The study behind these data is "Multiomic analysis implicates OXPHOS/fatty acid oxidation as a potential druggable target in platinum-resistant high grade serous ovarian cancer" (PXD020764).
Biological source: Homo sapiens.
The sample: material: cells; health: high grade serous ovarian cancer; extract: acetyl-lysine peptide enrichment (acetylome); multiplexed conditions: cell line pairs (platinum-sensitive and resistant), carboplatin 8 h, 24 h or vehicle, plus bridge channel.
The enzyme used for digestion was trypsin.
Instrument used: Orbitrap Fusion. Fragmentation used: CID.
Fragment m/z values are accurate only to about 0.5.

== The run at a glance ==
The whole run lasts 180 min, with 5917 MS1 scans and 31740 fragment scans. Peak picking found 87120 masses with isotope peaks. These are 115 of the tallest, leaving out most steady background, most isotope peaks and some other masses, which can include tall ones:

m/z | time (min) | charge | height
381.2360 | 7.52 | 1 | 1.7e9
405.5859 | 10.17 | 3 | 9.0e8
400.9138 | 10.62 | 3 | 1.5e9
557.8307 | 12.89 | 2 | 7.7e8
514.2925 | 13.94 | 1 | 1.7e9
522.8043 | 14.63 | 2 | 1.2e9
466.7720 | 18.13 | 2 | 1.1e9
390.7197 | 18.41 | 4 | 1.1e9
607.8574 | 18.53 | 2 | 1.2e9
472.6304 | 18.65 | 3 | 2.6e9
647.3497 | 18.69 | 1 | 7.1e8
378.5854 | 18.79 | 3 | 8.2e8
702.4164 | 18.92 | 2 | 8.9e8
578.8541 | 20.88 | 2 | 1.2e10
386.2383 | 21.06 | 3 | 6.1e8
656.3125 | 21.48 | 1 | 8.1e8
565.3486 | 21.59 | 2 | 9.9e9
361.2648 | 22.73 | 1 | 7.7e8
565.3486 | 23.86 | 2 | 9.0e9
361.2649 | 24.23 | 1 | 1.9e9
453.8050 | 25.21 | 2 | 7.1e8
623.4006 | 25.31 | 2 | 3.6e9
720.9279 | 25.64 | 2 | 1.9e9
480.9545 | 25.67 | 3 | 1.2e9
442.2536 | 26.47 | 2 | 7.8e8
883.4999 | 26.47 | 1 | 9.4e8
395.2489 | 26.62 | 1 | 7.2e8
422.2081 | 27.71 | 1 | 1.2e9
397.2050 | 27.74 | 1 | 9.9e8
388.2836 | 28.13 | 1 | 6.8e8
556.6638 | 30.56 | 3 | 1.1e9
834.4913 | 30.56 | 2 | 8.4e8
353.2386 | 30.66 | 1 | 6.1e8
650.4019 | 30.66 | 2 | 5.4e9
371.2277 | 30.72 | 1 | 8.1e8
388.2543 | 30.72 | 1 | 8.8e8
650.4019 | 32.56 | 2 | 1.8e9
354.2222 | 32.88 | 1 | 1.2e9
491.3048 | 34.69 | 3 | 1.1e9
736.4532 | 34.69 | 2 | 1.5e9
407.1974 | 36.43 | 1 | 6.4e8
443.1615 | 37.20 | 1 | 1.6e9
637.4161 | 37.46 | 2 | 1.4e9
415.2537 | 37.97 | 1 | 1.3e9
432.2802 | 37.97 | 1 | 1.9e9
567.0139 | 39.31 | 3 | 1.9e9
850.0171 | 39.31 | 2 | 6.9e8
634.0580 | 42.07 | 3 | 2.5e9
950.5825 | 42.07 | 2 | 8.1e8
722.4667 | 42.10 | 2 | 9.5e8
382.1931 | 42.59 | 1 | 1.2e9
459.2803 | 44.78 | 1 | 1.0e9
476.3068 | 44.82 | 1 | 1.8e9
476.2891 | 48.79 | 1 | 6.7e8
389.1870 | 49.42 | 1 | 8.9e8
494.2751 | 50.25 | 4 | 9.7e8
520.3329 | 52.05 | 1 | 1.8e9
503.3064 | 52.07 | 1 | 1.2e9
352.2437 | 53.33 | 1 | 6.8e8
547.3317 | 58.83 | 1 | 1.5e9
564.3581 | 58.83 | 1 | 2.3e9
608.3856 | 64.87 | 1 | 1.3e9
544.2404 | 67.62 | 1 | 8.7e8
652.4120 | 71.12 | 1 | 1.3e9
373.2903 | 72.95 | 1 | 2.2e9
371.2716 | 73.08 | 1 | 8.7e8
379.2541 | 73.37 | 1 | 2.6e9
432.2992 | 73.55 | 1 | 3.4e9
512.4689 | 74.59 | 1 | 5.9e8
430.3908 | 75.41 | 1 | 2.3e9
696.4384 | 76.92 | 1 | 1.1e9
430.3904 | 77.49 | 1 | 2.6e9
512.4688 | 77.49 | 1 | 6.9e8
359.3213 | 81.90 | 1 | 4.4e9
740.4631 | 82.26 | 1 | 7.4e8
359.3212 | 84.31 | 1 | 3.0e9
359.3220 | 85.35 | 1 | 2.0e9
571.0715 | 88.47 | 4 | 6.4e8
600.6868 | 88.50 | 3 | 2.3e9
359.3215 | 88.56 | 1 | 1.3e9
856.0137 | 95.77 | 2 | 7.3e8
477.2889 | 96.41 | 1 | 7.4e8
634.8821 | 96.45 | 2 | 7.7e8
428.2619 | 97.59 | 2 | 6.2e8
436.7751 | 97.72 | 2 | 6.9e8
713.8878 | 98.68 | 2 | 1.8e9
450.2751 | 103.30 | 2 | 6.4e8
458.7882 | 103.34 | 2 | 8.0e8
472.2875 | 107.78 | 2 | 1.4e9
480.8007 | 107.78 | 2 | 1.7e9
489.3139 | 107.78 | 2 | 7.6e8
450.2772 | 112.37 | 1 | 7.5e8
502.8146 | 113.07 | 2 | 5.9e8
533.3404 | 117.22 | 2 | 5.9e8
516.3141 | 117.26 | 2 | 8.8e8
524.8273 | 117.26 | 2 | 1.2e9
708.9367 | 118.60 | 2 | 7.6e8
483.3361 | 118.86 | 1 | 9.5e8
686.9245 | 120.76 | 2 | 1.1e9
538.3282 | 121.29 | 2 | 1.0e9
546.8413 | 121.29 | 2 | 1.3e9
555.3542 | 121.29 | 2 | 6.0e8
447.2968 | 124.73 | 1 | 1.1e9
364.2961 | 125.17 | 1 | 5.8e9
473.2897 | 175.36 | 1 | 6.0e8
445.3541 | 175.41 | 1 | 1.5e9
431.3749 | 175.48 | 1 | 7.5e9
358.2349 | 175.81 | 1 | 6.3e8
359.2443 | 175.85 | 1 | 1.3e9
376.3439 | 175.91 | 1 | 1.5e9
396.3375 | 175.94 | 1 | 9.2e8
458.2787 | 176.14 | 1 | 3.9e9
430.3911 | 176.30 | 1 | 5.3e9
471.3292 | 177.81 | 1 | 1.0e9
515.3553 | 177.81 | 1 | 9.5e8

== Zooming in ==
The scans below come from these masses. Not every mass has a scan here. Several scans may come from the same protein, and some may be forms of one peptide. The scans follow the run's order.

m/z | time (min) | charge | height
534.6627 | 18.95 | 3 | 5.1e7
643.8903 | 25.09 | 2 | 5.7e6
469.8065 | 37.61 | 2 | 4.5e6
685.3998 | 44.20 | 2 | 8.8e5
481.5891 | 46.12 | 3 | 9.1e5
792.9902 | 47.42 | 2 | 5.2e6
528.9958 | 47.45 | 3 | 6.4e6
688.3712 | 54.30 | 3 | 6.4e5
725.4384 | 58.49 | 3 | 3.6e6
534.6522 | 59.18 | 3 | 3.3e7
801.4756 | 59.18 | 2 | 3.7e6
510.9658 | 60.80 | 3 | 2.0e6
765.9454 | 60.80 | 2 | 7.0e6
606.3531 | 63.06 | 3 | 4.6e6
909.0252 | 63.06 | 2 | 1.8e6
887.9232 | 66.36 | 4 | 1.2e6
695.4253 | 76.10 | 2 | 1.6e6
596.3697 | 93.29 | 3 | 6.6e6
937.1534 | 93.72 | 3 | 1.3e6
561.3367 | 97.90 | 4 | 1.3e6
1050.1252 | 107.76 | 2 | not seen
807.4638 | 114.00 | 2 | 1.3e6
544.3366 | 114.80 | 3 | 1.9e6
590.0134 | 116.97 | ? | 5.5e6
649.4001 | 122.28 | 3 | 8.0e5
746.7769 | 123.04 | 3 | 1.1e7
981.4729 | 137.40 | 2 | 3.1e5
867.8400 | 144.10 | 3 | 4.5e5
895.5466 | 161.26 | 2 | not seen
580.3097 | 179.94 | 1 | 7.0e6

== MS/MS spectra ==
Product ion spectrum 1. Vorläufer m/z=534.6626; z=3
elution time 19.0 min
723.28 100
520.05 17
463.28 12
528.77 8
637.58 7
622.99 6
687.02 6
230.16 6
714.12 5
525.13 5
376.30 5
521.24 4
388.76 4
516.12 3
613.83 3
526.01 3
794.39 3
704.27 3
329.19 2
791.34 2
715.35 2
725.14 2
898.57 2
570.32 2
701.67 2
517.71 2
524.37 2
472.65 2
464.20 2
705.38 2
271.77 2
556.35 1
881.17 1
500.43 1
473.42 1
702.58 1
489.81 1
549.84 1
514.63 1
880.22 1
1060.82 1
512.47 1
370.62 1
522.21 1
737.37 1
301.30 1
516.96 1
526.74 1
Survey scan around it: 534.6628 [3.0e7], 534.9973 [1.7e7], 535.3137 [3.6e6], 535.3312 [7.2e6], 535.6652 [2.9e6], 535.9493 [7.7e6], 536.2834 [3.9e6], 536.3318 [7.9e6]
Call: [+229.1629]-VGRPTASK[+42.0106]ASK[+229.1629], probability 0.99
Source protein: Nuclear ubiquitous casein and cyclin-dependent kinase substrate 1 (NUCKS1, Q9H1E3)
Labelled peaks:
329.19,b1
376.30,y1
463.28,y2
464.20,y2 iso1
528.77,precursor-H2O³⁺
570.32,b9²⁺
613.83,b10²⁺
637.58,y10²⁺
704.27,y4
791.34,y5
794.39,b6-NH3
898.57,b7

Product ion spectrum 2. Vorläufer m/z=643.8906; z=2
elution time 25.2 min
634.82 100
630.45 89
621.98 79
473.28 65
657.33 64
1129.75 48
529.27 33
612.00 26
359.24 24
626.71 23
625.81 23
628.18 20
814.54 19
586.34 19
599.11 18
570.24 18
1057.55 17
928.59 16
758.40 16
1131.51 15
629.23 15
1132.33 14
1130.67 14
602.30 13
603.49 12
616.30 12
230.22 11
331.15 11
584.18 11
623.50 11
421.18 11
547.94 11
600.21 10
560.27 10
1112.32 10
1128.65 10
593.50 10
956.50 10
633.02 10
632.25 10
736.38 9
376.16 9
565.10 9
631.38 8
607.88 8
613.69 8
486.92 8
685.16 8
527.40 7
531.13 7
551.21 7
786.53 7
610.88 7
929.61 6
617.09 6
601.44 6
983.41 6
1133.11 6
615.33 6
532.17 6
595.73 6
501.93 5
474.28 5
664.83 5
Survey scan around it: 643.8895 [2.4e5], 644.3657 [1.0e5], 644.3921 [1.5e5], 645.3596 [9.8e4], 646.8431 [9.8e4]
Call: [+229.1629]-EK[+42.0106]TPSPK[+229.1629], probability 0.99
Source protein: Nuclear ubiquitous casein and cyclin-dependent kinase substrate 1 (NUCKS1, Q9H1E3)
Labelled peaks:
331.15,a1
359.24,b1
376.16,y1
473.28,y2
474.28,y2 iso1
529.27,b2
560.27,y3
602.30,a3
630.45,b3
631.38,b3 iso1
634.82,precursor-H2O²⁺
657.33,y4
758.40,y5
786.53,a5
814.54,b5
928.59,y6
929.61,y6 iso1

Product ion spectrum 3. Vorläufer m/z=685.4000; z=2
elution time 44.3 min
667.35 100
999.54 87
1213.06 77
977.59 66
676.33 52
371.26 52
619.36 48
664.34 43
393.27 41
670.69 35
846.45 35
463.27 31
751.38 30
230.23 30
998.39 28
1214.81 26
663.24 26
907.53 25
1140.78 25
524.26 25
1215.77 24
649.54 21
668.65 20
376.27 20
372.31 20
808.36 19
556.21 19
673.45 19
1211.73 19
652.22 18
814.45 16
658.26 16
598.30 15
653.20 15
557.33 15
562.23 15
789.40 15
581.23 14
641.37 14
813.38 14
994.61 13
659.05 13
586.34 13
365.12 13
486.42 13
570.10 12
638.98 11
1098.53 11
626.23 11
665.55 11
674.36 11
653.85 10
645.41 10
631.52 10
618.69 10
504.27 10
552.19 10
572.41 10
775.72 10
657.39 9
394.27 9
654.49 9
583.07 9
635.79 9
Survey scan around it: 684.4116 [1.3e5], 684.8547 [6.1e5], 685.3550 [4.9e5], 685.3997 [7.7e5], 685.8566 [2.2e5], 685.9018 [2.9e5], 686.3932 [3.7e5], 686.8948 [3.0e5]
Call: [+229.1629]-YMGK[+42.0106]GVSK[+229.1629], probability 0.99
Source protein: Alpha-enolase (ENO1, P06733)
Labelled peaks:
376.27,y1
393.27,b1
394.27,b1 iso1
463.27,y2
524.26,b2
562.23,y3
581.23,b3
619.36,y4
676.33,precursor-H2O²⁺
751.38,b4
789.40,y5
808.36,b5
846.45,y6
907.53,b6
977.59,y7
994.61,b7

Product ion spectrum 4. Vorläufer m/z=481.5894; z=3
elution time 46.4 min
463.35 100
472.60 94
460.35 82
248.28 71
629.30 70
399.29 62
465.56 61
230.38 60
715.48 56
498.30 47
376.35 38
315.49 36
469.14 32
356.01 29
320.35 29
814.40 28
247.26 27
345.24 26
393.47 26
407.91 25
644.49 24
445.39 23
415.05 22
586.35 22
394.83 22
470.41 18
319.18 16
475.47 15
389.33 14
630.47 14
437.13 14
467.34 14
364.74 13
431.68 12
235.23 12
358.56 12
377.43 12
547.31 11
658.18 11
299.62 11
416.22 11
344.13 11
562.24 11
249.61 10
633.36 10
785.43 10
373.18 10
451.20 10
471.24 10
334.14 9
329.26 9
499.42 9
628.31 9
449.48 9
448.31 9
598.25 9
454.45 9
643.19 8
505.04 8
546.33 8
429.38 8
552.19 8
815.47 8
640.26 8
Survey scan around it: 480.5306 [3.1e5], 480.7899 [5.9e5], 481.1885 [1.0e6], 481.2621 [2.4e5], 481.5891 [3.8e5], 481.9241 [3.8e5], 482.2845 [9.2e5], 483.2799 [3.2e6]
Call: [+229.1629]-ANGWGVMVSHR, probability 0.99
Source protein: Alpha-enolase (ENO1, P06733)
Labelled peaks:
315.49,y5²⁺
364.74,y6²⁺
393.47,y7²⁺
399.29,y3
407.91,b6²⁺
498.30,y4
499.42,y4 iso1
629.30,y5
630.47,y5 iso1
715.48,b5
785.43,y7
814.40,b6
815.47,b6 iso1

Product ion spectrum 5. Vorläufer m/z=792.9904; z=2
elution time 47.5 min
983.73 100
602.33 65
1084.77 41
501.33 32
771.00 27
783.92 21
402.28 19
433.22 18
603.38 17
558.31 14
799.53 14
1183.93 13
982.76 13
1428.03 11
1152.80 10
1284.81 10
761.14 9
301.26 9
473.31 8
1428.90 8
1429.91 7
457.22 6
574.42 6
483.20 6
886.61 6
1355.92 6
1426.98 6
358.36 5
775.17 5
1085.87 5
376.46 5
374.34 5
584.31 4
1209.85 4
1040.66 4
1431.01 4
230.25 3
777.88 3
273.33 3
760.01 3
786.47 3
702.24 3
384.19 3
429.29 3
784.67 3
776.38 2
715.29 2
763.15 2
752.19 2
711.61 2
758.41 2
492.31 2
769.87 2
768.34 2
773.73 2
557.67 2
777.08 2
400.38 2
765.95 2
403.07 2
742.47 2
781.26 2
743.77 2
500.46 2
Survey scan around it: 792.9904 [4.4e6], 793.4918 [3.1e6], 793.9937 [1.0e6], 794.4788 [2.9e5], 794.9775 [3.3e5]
Call: [+229.1629]-ATVTPSPVK[+42.0106]GK[+229.1629], probability 0.99
Source protein: Nuclear ubiquitous casein and cyclin-dependent kinase substrate 1 (NUCKS1, Q9H1E3)
Labelled peaks:
273.33,a1
301.26,b1
358.36,y1-H2O
374.34,a2
376.46,y1
384.19,b2-H2O
402.28,b2
433.22,y2
473.31,a3
492.31,y7²⁺
501.33,b3
574.42,a4
584.31,b4-H2O
602.33,b4
758.41,a6
768.34,b6-H2O
783.92,precursor-H2O²⁺
786.47,b6
799.53,y5
886.61,y6
982.76,b8
983.73,y7
1084.77,y8
1085.87,y8 iso1
1152.80,b9
1183.93,y9
1209.85,b10
1284.81,y10

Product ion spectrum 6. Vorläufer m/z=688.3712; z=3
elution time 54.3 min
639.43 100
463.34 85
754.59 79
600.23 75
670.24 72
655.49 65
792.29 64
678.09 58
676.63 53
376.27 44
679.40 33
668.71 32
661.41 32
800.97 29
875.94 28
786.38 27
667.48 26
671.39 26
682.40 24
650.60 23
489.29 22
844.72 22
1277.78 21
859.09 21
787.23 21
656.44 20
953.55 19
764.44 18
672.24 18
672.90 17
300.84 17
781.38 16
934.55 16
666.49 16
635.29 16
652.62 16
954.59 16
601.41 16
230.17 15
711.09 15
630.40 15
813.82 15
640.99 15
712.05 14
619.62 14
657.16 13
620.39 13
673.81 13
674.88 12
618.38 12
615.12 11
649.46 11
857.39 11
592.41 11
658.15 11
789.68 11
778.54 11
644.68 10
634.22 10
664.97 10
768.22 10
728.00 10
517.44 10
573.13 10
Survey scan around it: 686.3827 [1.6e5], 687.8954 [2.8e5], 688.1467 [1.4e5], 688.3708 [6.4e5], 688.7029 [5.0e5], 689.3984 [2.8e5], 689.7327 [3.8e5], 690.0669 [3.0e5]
Call: [+229.1629]-LYEEK[+42.0106]TGNAWHSK[+229.1629], probability 0.99
Source protein: Poly [ADP-ribose] polymerase 1 (PARP1, P09874)
Labelled peaks:
300.84,y3²⁺
376.27,y1
463.34,y2
600.23,y3
601.41,y3 iso1
630.40,b9-H2O²⁺
635.29,b3
639.43,b9²⁺
650.60,y9²⁺
682.40,precursor-H2O³⁺
764.44,b4
786.38,y4
800.97,b11²⁺
844.72,b12²⁺
857.39,y5
934.55,b5
1277.78,b9

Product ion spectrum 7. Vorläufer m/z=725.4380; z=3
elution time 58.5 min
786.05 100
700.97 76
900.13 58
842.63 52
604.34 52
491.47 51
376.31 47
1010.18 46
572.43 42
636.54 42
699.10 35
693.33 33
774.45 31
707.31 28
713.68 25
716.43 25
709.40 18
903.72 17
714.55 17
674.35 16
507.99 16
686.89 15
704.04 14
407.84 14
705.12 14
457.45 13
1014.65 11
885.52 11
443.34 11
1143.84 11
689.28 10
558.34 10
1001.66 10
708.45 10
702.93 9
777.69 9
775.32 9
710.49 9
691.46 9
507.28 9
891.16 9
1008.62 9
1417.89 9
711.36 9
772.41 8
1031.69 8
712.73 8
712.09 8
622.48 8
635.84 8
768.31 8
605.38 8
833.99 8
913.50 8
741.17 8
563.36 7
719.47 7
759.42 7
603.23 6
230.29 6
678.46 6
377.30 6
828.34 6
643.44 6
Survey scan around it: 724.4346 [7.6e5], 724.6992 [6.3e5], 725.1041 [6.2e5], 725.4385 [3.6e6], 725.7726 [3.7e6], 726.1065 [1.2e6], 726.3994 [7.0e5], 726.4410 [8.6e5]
Call: [+229.1629]-K[+229.1629]LNVTEQEK[+42.0106]IDK[+229.1629], probability 0.99
Source protein: Alpha-enolase (ENO1, P06733)
Labelled peaks:
376.31,y1
377.30,y1 iso1
407.84,b3²⁺
457.45,b4²⁺
491.47,y2
507.99,b5²⁺ or y6-NH3²⁺
563.36,b6-H2O²⁺
572.43,b6²⁺
604.34,y3
605.38,y3 iso1
622.48,y8-H2O²⁺
636.54,b7²⁺
700.97,b8²⁺
774.45,y4
775.32,y4 iso1
786.05,b9²⁺
842.63,b10²⁺
891.16,b11-H2O²⁺
900.13,b11²⁺
903.72,y5
913.50,b4
1014.65,b5 or y6-NH3
1031.69,y6
1143.84,b6

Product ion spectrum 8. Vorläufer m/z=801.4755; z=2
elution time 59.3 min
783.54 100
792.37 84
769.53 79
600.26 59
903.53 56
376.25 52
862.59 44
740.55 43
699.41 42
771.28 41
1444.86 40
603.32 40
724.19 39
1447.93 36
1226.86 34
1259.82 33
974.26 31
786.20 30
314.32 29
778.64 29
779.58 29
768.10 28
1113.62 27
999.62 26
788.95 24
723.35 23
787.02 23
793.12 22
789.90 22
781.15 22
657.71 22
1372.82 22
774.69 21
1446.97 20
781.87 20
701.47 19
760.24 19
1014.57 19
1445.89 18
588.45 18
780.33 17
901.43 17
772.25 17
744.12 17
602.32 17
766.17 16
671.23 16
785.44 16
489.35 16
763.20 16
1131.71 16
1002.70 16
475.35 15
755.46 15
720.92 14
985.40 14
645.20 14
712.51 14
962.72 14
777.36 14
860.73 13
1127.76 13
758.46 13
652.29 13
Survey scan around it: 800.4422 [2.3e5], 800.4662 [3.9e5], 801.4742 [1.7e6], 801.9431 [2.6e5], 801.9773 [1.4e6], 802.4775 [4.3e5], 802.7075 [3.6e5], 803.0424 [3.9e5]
Call: [+229.1629]-IGAEVYHNLK[+229.1629], probability 0.99
Source protein: Alpha-enolase (ENO1, P06733)
Labelled peaks:
376.25,y1
489.35,y2
600.26,b4
603.32,y3
699.41,b5
740.55,y4
792.37,precursor-H2O²⁺
862.59,b6
903.53,y5
999.62,b7
1002.70,y6
1113.62,b8
1131.71,y7
1226.86,b9
1259.82,y9

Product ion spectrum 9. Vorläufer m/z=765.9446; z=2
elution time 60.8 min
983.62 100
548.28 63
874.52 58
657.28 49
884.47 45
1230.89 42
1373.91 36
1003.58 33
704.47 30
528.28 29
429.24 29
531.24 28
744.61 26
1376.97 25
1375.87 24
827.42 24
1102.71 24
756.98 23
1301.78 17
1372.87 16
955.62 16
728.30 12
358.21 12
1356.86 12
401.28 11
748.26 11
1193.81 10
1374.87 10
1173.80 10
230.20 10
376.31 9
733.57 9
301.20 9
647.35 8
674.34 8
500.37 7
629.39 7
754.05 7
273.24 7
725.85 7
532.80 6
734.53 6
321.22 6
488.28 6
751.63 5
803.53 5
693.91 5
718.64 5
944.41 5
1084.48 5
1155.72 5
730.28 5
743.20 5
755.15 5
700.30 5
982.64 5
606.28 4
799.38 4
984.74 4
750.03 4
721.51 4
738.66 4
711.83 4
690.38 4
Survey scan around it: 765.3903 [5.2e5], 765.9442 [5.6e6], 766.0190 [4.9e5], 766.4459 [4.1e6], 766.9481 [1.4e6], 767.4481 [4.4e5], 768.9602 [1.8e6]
Call: [+229.1629]-AGAVEK[+42.0106]GVPLYR, probability 0.99
Source protein: Alpha-enolase (ENO1, P06733)
Labelled peaks:
273.24,a1
301.20,b1
321.22,y2-NH3
358.21,b2
401.28,a3
429.24,b3
500.37,a4
528.28,b4
531.24,y4-NH3
548.28,y4
647.35,y5
657.28,b5
704.47,y6
756.98,precursor-H2O²⁺
799.38,a6
827.42,b6
874.52,y7
884.47,b7
955.62,a8
983.62,b8
984.74,b8 iso1
1003.58,y8
1102.71,y9
1155.72,y10-H2O
1173.80,y10
1193.81,b10
1230.89,y11
1356.86,b11

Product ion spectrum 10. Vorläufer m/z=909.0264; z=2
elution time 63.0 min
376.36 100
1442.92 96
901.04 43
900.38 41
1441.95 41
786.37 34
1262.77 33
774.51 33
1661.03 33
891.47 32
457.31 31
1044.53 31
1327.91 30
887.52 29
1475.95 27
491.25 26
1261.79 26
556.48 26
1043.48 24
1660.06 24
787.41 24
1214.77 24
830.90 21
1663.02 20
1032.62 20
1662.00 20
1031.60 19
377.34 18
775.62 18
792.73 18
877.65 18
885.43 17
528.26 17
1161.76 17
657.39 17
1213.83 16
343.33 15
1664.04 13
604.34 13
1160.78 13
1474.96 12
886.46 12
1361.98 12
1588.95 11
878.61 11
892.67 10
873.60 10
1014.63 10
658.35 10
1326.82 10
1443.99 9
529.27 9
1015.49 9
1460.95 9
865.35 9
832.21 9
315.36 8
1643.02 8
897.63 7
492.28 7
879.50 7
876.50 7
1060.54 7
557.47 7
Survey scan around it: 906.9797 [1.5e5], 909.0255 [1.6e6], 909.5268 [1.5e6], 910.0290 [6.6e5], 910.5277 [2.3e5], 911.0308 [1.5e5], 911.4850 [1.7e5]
Relative to scan 7, this peptide measures about 357.25 Da lighter. Shared peaks include that scan's y1, y2, y3, y4 and y6. Shifted by that mass: that scan's b4 to 556.48 (b3 here), b6 to 786.37 (b5 here).
Call: [+229.1629]-LNVTEQEK[+42.0106]IDK[+229.1629], probability 0.99
Source protein: Alpha-enolase (ENO1, P06733)
Labelled peaks:
315.36,a1
343.33,b1
376.36,y1
377.34,y1 iso1
457.31,b2
491.25,y2
492.28,y2 iso1
528.26,a3
556.48,b3
557.47,b3 iso1
604.34,y3
657.39,b4
774.51,y4
775.62,y4 iso1
786.37,b5
897.63,b6-NH3
900.38,precursor-H2O²⁺
1014.63,y6-NH3
1031.60,y6
1043.48,b7
1160.78,y7
1213.83,b8
1261.79,y8
1326.82,b9
1441.95,b10
1474.96,y10

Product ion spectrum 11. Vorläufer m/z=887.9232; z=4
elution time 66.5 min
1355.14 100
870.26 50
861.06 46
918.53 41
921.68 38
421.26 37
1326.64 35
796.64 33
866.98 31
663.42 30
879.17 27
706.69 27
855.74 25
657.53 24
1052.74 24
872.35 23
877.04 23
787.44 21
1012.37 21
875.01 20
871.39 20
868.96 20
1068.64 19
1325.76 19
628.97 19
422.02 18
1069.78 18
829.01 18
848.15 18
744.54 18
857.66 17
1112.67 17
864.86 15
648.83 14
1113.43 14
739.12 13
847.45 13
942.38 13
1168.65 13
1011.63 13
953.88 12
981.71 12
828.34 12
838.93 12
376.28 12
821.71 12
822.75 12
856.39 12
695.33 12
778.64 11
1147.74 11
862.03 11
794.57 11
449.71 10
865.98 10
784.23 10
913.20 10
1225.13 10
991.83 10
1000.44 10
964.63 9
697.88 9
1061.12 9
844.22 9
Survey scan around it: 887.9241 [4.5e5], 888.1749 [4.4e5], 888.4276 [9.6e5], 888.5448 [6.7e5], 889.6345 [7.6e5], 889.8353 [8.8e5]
Call: [+229.1629]-VVDYSQFQESDDADEDYGRDSGPPTK[+42.0106]K[+229.1629], probability 0.99
Source protein: Nuclear ubiquitous casein and cyclin-dependent kinase substrate 1 (NUCKS1, Q9H1E3)
Labelled peaks:
376.28,y1
421.26,y5²⁺
657.53,y10²⁺
663.42,b9²⁺
706.69,b4
739.12,y11²⁺
744.54,y4
796.64,y12²⁺
857.66,b13²⁺
861.06,y13²⁺
877.04,y21³⁺
918.53,y14²⁺
921.68,b6
1011.63,y16²⁺
1068.64,b7
1112.67,y18²⁺
1225.13,b19²⁺
1325.76,b9

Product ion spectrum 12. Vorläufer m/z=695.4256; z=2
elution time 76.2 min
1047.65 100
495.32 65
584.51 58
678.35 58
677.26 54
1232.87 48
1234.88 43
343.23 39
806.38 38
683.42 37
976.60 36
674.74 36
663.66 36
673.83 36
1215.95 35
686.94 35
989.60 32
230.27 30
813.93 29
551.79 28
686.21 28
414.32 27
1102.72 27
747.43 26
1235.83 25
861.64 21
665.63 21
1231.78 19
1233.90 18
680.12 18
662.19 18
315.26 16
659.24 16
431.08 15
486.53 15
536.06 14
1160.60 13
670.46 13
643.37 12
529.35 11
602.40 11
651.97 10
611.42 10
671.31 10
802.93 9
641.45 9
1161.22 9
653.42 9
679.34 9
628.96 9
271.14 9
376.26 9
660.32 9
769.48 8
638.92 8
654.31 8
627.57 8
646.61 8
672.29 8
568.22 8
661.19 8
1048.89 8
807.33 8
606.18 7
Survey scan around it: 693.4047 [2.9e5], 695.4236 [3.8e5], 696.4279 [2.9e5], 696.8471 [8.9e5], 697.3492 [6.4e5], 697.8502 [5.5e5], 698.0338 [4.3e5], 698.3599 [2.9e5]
Call: [+229.1629]-LAK[+42.0106]YNQLLR, probability 0.99
Source protein: Alpha-enolase (ENO1, P06733)
Labelled peaks:
271.14,y2-NH3
315.26,a1
343.23,b1
414.32,b2
495.32,b6²⁺
529.35,y4
584.51,b3
643.37,y5
747.43,b4
806.38,y6
807.33,y6 iso1
861.64,b5
976.60,y7
989.60,b6
1047.65,y8
1102.72,b7

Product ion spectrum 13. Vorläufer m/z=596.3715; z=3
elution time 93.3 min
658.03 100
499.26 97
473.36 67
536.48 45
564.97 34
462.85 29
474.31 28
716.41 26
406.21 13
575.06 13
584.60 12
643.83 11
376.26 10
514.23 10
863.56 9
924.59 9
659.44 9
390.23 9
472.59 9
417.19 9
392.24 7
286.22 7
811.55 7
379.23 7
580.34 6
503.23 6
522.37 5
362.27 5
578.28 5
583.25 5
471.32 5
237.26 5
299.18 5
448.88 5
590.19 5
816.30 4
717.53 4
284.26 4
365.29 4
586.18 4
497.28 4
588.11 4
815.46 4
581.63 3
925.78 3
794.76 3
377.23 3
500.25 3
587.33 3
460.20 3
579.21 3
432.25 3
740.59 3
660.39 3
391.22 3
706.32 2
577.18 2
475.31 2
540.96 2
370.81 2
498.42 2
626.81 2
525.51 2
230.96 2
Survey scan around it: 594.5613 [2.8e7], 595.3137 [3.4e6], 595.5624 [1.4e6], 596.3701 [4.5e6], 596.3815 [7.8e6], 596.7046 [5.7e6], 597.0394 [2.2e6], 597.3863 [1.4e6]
Call: [+229.1629]-RGLALALFGGEPK[+229.1629], probability 0.99
Source protein: DNA replication licensing factor MCM2 (MCM2, P49736)
Labelled peaks:
376.26,y1
377.23,y1 iso1
406.21,b6²⁺
432.25,y6²⁺
462.85,b7²⁺
473.36,y2
474.31,y2 iso1
536.48,b8²⁺
564.97,b9²⁺
584.60,b10-H2O²⁺
658.03,b11²⁺
659.44,y4
660.39,y4 iso1
716.41,y5
717.53,y5 iso1
740.59,b5
811.55,b6
863.56,y6
924.59,b7
925.78,b7 iso1

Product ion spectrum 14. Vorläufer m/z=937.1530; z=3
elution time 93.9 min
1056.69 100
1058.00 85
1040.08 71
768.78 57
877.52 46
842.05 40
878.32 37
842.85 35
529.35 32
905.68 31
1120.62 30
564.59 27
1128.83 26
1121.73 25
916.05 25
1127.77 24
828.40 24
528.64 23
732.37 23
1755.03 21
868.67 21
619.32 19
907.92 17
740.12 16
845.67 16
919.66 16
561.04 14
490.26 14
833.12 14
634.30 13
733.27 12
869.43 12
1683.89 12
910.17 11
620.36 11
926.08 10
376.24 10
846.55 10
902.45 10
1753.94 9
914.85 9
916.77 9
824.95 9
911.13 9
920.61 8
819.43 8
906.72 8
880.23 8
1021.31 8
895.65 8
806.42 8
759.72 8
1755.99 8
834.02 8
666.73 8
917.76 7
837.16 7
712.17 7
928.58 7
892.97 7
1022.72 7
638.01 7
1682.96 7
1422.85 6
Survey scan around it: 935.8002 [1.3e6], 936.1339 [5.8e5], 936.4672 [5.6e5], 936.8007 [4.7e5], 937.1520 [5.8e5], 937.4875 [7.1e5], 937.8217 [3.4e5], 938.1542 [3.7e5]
Call: [+229.1629]-YGK[+42.0106]DATNVGDEGGFAPNILENK[+229.1629], probability 0.99
Source protein: Alpha-enolase (ENO1, P06733)
Labelled peaks:
376.24,y1
490.26,y2
561.04,b8²⁺
564.59,y8²⁺
619.32,y3
666.73,y10²⁺
732.37,y4
733.27,y4 iso1
740.12,b12²⁺
768.78,b13²⁺
806.42,b5
833.12,b14-H2O²⁺
842.05,b14²⁺
845.67,y5 or y14²⁺
868.67,b15-H2O²⁺
877.52,b15²⁺
926.08,b16²⁺
1056.69,y7
1120.62,b8
1121.73,b8 iso1
1127.77,y8
1682.96,b14
1753.94,b15

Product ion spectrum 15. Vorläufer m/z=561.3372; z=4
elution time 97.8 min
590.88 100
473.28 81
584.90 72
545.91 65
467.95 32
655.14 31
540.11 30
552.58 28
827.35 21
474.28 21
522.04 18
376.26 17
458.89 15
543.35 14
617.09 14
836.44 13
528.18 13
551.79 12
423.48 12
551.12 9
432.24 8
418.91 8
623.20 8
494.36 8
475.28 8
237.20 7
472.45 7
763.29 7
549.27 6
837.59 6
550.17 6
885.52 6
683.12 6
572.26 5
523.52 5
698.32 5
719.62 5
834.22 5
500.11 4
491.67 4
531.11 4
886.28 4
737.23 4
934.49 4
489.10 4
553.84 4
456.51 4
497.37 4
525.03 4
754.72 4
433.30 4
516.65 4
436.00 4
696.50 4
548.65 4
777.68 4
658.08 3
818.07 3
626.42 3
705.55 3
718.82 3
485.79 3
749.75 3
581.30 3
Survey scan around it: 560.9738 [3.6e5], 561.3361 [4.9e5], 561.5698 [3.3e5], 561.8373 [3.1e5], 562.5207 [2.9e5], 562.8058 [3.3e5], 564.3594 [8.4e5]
Call: [+229.1629]-VMTSGTGAPAK[+42.0106]IITAVPK[+229.1629], probability 0.90
Source protein: Host cell factor 1 (HCFC1, P51610)
Labelled peaks:
376.26,y1
432.24,a2 or b7²⁺
467.95,b8²⁺
473.28,y2
474.28,y2 iso1
551.79,b10²⁺
572.26,y3
626.42,y4-NH3
655.14,y10²⁺
836.44,b15²⁺
885.52,b16²⁺
934.49,b8

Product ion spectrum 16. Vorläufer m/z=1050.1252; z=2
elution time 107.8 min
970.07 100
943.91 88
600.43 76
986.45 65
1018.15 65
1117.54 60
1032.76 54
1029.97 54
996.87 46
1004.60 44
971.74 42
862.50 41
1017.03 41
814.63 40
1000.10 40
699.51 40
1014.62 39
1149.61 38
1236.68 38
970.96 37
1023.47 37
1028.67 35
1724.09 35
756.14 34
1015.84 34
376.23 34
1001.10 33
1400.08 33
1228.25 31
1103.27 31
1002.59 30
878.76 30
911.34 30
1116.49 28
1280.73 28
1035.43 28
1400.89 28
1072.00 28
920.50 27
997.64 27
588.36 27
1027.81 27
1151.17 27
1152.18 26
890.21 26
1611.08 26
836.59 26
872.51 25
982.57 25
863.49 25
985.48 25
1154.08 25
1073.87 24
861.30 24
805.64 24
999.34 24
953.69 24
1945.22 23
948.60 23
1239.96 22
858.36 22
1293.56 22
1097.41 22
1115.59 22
Call: [+229.1629]-IGAEVYHNLK[+42.0106]NVIK[+229.1629] via the M+1 peak, probability 0.99
Source protein: Alpha-enolase (ENO1, P06733)
Labelled peaks:
376.23,y1
588.36,y3
600.43,b4
699.51,b5
756.14,b11²⁺
805.64,b12²⁺ or y11-H2O²⁺
814.63,y11²⁺
862.50,b6
863.49,b6 iso1
872.51,y5
878.76,y13²⁺
985.48,y6
999.34,b7
1236.68,y8
1400.08,y9
1400.89,y9 iso1
1611.08,y11-NH3

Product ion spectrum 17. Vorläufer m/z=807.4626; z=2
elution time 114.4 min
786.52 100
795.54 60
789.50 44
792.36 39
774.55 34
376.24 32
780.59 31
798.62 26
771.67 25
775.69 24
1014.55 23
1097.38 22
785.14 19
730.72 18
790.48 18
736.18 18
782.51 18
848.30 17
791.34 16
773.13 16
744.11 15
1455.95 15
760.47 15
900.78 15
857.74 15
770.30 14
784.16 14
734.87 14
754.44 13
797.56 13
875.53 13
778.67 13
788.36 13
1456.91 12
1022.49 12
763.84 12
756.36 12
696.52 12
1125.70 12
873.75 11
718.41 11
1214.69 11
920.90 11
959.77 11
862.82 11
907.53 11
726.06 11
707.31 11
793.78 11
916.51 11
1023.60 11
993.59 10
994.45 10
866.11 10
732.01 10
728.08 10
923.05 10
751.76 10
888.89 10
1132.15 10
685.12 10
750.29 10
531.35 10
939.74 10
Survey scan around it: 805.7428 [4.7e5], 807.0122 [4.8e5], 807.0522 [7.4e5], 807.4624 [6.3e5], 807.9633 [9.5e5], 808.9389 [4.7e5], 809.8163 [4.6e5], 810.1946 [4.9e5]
Call: [+229.1629]-GISIC[+57.0215]FSMLK[+229.1629], probability 0.90
Source protein: Exportin-7 (XPO7, Q9UIA9)
Labelled peaks:
376.24,y1
707.31,y4
760.47,b5
798.62,precursor-H2O²⁺
907.53,b6
1014.55,y6
1125.70,b8
1214.69,y8

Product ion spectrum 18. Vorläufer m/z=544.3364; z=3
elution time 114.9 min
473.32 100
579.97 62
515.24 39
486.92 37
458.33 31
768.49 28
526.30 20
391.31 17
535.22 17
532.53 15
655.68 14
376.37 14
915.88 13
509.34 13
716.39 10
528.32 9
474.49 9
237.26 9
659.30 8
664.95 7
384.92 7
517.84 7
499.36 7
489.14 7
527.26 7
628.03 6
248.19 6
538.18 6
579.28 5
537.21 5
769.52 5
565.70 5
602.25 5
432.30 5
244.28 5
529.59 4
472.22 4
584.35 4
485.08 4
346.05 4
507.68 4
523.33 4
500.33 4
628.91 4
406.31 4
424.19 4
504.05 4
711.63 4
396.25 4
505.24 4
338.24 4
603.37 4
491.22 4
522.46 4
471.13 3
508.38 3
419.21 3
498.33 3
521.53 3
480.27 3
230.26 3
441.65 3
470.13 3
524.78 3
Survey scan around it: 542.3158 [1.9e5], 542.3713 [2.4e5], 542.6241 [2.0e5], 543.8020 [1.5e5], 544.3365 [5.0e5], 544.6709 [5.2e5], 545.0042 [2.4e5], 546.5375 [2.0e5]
Relative to scan 13, this peptide measures about 156.11 Da lighter. Recurring here: that scan's y1, y2, y4, y5 and y6²⁺. Moved by the same mass, divided by the ion's charge: that scan's b7 to 768.49 (b6 here), b8²⁺ to 458.33 (b7²⁺ here), b9²⁺ to 486.92 (b8²⁺ here), b11²⁺ to 579.97 (b10²⁺ here).
Call: [+229.1629]-GLALALFGGEPK[+229.1629], probability 0.99
Source protein: DNA replication licensing factor MCM2 (MCM2, P49736)
Labelled peaks:
237.26,y2²⁺
376.37,y1
432.30,y6²⁺
458.33,b7²⁺
473.32,y2
474.49,y2 iso1
486.92,b8²⁺
515.24,b9²⁺
579.97,b10²⁺
602.25,y3
659.30,y4
716.39,y5
768.49,b6
769.52,b6 iso1

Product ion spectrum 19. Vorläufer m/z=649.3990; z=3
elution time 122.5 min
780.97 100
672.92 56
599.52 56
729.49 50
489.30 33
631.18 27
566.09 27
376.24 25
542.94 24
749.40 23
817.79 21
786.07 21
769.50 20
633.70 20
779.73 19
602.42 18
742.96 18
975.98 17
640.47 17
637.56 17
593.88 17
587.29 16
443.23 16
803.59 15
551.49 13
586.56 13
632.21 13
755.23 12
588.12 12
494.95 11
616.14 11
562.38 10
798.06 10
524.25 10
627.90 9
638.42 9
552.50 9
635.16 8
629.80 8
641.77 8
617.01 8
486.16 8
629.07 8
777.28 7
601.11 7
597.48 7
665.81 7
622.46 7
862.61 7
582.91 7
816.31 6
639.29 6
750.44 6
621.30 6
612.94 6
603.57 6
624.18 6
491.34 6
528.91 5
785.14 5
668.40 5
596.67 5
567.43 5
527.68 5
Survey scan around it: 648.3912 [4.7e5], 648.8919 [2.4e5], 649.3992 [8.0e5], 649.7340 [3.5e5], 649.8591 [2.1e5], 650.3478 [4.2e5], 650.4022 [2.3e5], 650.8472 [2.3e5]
Call: [+229.1629]-RDNNELLLFILK[+229.1629], probability 0.99
Source protein: DNA replication licensing factor MCM2 (MCM2, P49736)
Labelled peaks:
376.24,y1
486.16,b6²⁺
489.30,y2
542.94,b7²⁺
587.29,a3
599.52,b8²⁺
602.42,y3
603.57,y3 iso1
672.92,b9²⁺
729.49,b10²⁺ or b4
749.40,y4
750.44,y4 iso1
780.97,y11²⁺
786.07,b11²⁺
862.61,y5

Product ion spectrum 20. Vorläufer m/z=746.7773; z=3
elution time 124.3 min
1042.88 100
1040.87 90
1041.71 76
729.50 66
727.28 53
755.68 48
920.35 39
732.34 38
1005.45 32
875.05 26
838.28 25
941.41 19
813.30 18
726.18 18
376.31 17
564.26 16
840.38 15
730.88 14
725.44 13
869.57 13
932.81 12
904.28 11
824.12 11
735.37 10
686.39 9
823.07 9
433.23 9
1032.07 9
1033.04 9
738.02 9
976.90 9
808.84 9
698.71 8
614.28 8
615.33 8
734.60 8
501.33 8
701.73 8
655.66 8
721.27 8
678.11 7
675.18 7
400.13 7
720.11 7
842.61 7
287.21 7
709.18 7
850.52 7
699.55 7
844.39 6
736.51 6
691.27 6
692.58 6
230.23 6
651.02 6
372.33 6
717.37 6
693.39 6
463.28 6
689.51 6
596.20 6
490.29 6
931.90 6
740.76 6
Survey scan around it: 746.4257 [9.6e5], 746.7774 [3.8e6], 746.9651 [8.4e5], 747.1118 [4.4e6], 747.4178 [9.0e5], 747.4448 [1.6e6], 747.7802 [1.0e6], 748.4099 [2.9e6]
Call: not identified

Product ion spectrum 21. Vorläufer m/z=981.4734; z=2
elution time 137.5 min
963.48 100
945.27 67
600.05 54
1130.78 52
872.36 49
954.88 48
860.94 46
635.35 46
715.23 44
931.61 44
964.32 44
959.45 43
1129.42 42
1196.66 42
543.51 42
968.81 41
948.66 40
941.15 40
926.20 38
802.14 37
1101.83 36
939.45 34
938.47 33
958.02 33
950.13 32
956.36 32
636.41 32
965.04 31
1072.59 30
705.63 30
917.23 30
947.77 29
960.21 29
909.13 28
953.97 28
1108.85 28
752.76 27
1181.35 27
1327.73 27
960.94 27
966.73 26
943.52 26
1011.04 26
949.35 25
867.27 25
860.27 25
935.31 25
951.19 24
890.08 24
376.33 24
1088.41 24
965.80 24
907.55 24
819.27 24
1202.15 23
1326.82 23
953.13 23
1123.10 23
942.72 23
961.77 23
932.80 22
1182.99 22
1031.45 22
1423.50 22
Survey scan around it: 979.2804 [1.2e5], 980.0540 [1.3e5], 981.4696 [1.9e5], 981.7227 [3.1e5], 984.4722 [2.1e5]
Call: no peptide assigned

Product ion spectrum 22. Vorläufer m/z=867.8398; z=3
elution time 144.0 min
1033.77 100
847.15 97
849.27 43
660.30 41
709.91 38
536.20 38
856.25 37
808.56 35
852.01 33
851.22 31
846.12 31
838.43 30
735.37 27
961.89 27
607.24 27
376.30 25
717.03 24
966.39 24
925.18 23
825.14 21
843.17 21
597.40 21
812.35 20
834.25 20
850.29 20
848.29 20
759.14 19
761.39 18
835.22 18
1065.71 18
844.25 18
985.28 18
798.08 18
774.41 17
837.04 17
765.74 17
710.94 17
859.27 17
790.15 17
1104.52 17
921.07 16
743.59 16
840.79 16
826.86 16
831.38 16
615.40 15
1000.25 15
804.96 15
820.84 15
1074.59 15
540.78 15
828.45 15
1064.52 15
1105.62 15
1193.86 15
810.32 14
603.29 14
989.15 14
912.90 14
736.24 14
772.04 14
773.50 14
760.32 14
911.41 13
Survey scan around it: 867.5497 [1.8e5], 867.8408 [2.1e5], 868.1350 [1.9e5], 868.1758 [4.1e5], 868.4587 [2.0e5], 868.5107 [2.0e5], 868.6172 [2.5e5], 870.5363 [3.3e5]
Call: [+229.1629]-LLLK[+42.0106]VNQIGSVTESLQAC[+57.0215]K[+229.1629], probability 0.75 or [+229.1629]-LLLK[+42.0106]VNQIGSVTESIQAC[+57.0215]K[+229.1629], probability 0.20
Leucine and isoleucine cannot be told apart here.
Source protein: Alpha-enolase (ENO1, P06733) (or a close relative)
Labelled peaks (first sequence):
376.30,y1
536.20,y2
540.78,b7²⁺
597.40,b8²⁺
607.24,y3
660.30,b10-H2O²⁺
709.91,b11-H2O²⁺
735.37,y4
736.24,y4 iso1
761.39,y12²⁺
831.38,y5-NH3
834.25,b13²⁺
838.43,b5
989.15,b16-H2O²⁺
1033.77,b17²⁺
1064.52,y7
1193.86,b8

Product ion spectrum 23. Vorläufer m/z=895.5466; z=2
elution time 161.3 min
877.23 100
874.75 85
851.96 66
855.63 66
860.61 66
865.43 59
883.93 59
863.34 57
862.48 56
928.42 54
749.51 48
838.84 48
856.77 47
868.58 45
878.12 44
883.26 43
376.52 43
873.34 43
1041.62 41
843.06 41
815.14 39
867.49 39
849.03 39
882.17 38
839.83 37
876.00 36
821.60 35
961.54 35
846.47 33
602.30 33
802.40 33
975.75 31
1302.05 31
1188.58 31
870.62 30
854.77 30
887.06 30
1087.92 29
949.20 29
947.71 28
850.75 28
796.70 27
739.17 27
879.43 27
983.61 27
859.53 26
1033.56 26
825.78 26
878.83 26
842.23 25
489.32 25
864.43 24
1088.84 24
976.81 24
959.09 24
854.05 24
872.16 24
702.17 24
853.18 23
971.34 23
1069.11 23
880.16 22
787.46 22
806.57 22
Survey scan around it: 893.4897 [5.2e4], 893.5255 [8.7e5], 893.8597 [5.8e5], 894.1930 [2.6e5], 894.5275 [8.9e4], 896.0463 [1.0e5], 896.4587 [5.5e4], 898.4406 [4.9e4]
Against scan 19, this peptide measures about 156.10 Da lighter. Shared peaks include that scan's y2, y3, y4 and y5.
Call: [+229.1629]-DNNELLLFILK[+229.1629], probability 0.99
Source protein: DNA replication licensing factor MCM2 (MCM2, P49736)
Labelled peaks:
489.32,y2
602.30,y3
702.17,b4
749.51,y4
862.48,y5
928.42,b6
975.75,y6
976.81,y6 iso1
1041.62,b7
1188.58,b8

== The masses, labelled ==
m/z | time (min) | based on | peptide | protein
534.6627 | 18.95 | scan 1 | [+229.1629]-VGRPTASK[+42.0106]ASK[+229.1629] | NUCKS1
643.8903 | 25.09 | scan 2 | [+229.1629]-EK[+42.0106]TPSPK[+229.1629] | NUCKS1
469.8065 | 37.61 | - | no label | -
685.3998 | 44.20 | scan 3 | [+229.1629]-YMGK[+42.0106]GVSK[+229.1629] | ENO1
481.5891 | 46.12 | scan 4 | [+229.1629]-ANGWGVMVSHR | ENO1
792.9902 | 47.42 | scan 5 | [+229.1629]-ATVTPSPVK[+42.0106]GK[+229.1629] | NUCKS1
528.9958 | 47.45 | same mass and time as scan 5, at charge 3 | [+229.1629]-ATVTPSPVK[+42.0106]GK[+229.1629] | NUCKS1
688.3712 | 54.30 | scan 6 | [+229.1629]-LYEEK[+42.0106]TGNAWHSK[+229.1629] | PARP1
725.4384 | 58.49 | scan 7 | [+229.1629]-K[+229.1629]LNVTEQEK[+42.0106]IDK[+229.1629] | ENO1
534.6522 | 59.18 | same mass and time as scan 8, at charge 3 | [+229.1629]-IGAEVYHNLK[+229.1629] | ENO1
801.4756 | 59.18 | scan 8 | [+229.1629]-IGAEVYHNLK[+229.1629] | ENO1
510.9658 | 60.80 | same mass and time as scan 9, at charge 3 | [+229.1629]-AGAVEK[+42.0106]GVPLYR | ENO1
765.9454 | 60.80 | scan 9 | [+229.1629]-AGAVEK[+42.0106]GVPLYR | ENO1
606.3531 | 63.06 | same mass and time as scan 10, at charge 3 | [+229.1629]-LNVTEQEK[+42.0106]IDK[+229.1629] | ENO1
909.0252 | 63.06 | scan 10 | [+229.1629]-LNVTEQEK[+42.0106]IDK[+229.1629] | ENO1
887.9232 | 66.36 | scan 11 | [+229.1629]-VVDYSQFQESDDADEDYGRDSGPPTK[+42.0106]K[+229.1629] | NUCKS1
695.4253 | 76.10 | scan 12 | [+229.1629]-LAK[+42.0106]YNQLLR | ENO1
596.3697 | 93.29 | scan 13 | [+229.1629]-RGLALALFGGEPK[+229.1629] | MCM2
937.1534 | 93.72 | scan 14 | [+229.1629]-YGK[+42.0106]DATNVGDEGGFAPNILENK[+229.1629] | ENO1
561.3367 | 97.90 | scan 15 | [+229.1629]-VMTSGTGAPAK[+42.0106]IITAVPK[+229.1629] | HCFC1
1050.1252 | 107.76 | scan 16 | [+229.1629]-IGAEVYHNLK[+42.0106]NVIK[+229.1629] via the M+1 peak | ENO1
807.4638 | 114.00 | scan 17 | [+229.1629]-GISIC[+57.0215]FSMLK[+229.1629] | XPO7
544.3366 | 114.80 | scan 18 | [+229.1629]-GLALALFGGEPK[+229.1629] | MCM2
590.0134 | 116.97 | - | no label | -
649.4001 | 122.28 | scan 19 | [+229.1629]-RDNNELLLFILK[+229.1629] | MCM2
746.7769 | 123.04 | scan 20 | no label | -
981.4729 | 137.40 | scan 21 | no label | -
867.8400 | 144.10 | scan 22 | [+229.1629]-LLLK[+42.0106]VNQIGSVTESLQAC[+57.0215]K[+229.1629] (I or L uncertain) | ENO1 (or a close relative)
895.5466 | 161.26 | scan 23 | [+229.1629]-DNNELLLFILK[+229.1629] | MCM2
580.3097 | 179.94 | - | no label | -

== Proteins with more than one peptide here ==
- Scans 1, 2, 5 and 11: 4 peptides of Nuclear ubiquitous casein and cyclin-dependent kinase substrate 1 (NUCKS1, Q9H1E3). These scans cover residues 10-36, 176-186 and 189-206 of its 243 residues.
- Scans 3, 4, 7, 8, 9, 10, 12, 14, 16 and 22: 10 peptides of Alpha-enolase (ENO1, P06733). These scans cover residues 57-64, 81-92, 121-132, 184-197, 200-221, 340-358, 362-372 and 404-412 of its 434 residues. 1 of the peptides could also come from a close relative.
- Scans 13, 18, 19 and 23: 4 peptides of DNA replication licensing factor MCM2 (MCM2, P49736). These scans cover residues 493-505 and 826-837 of its 904 residues.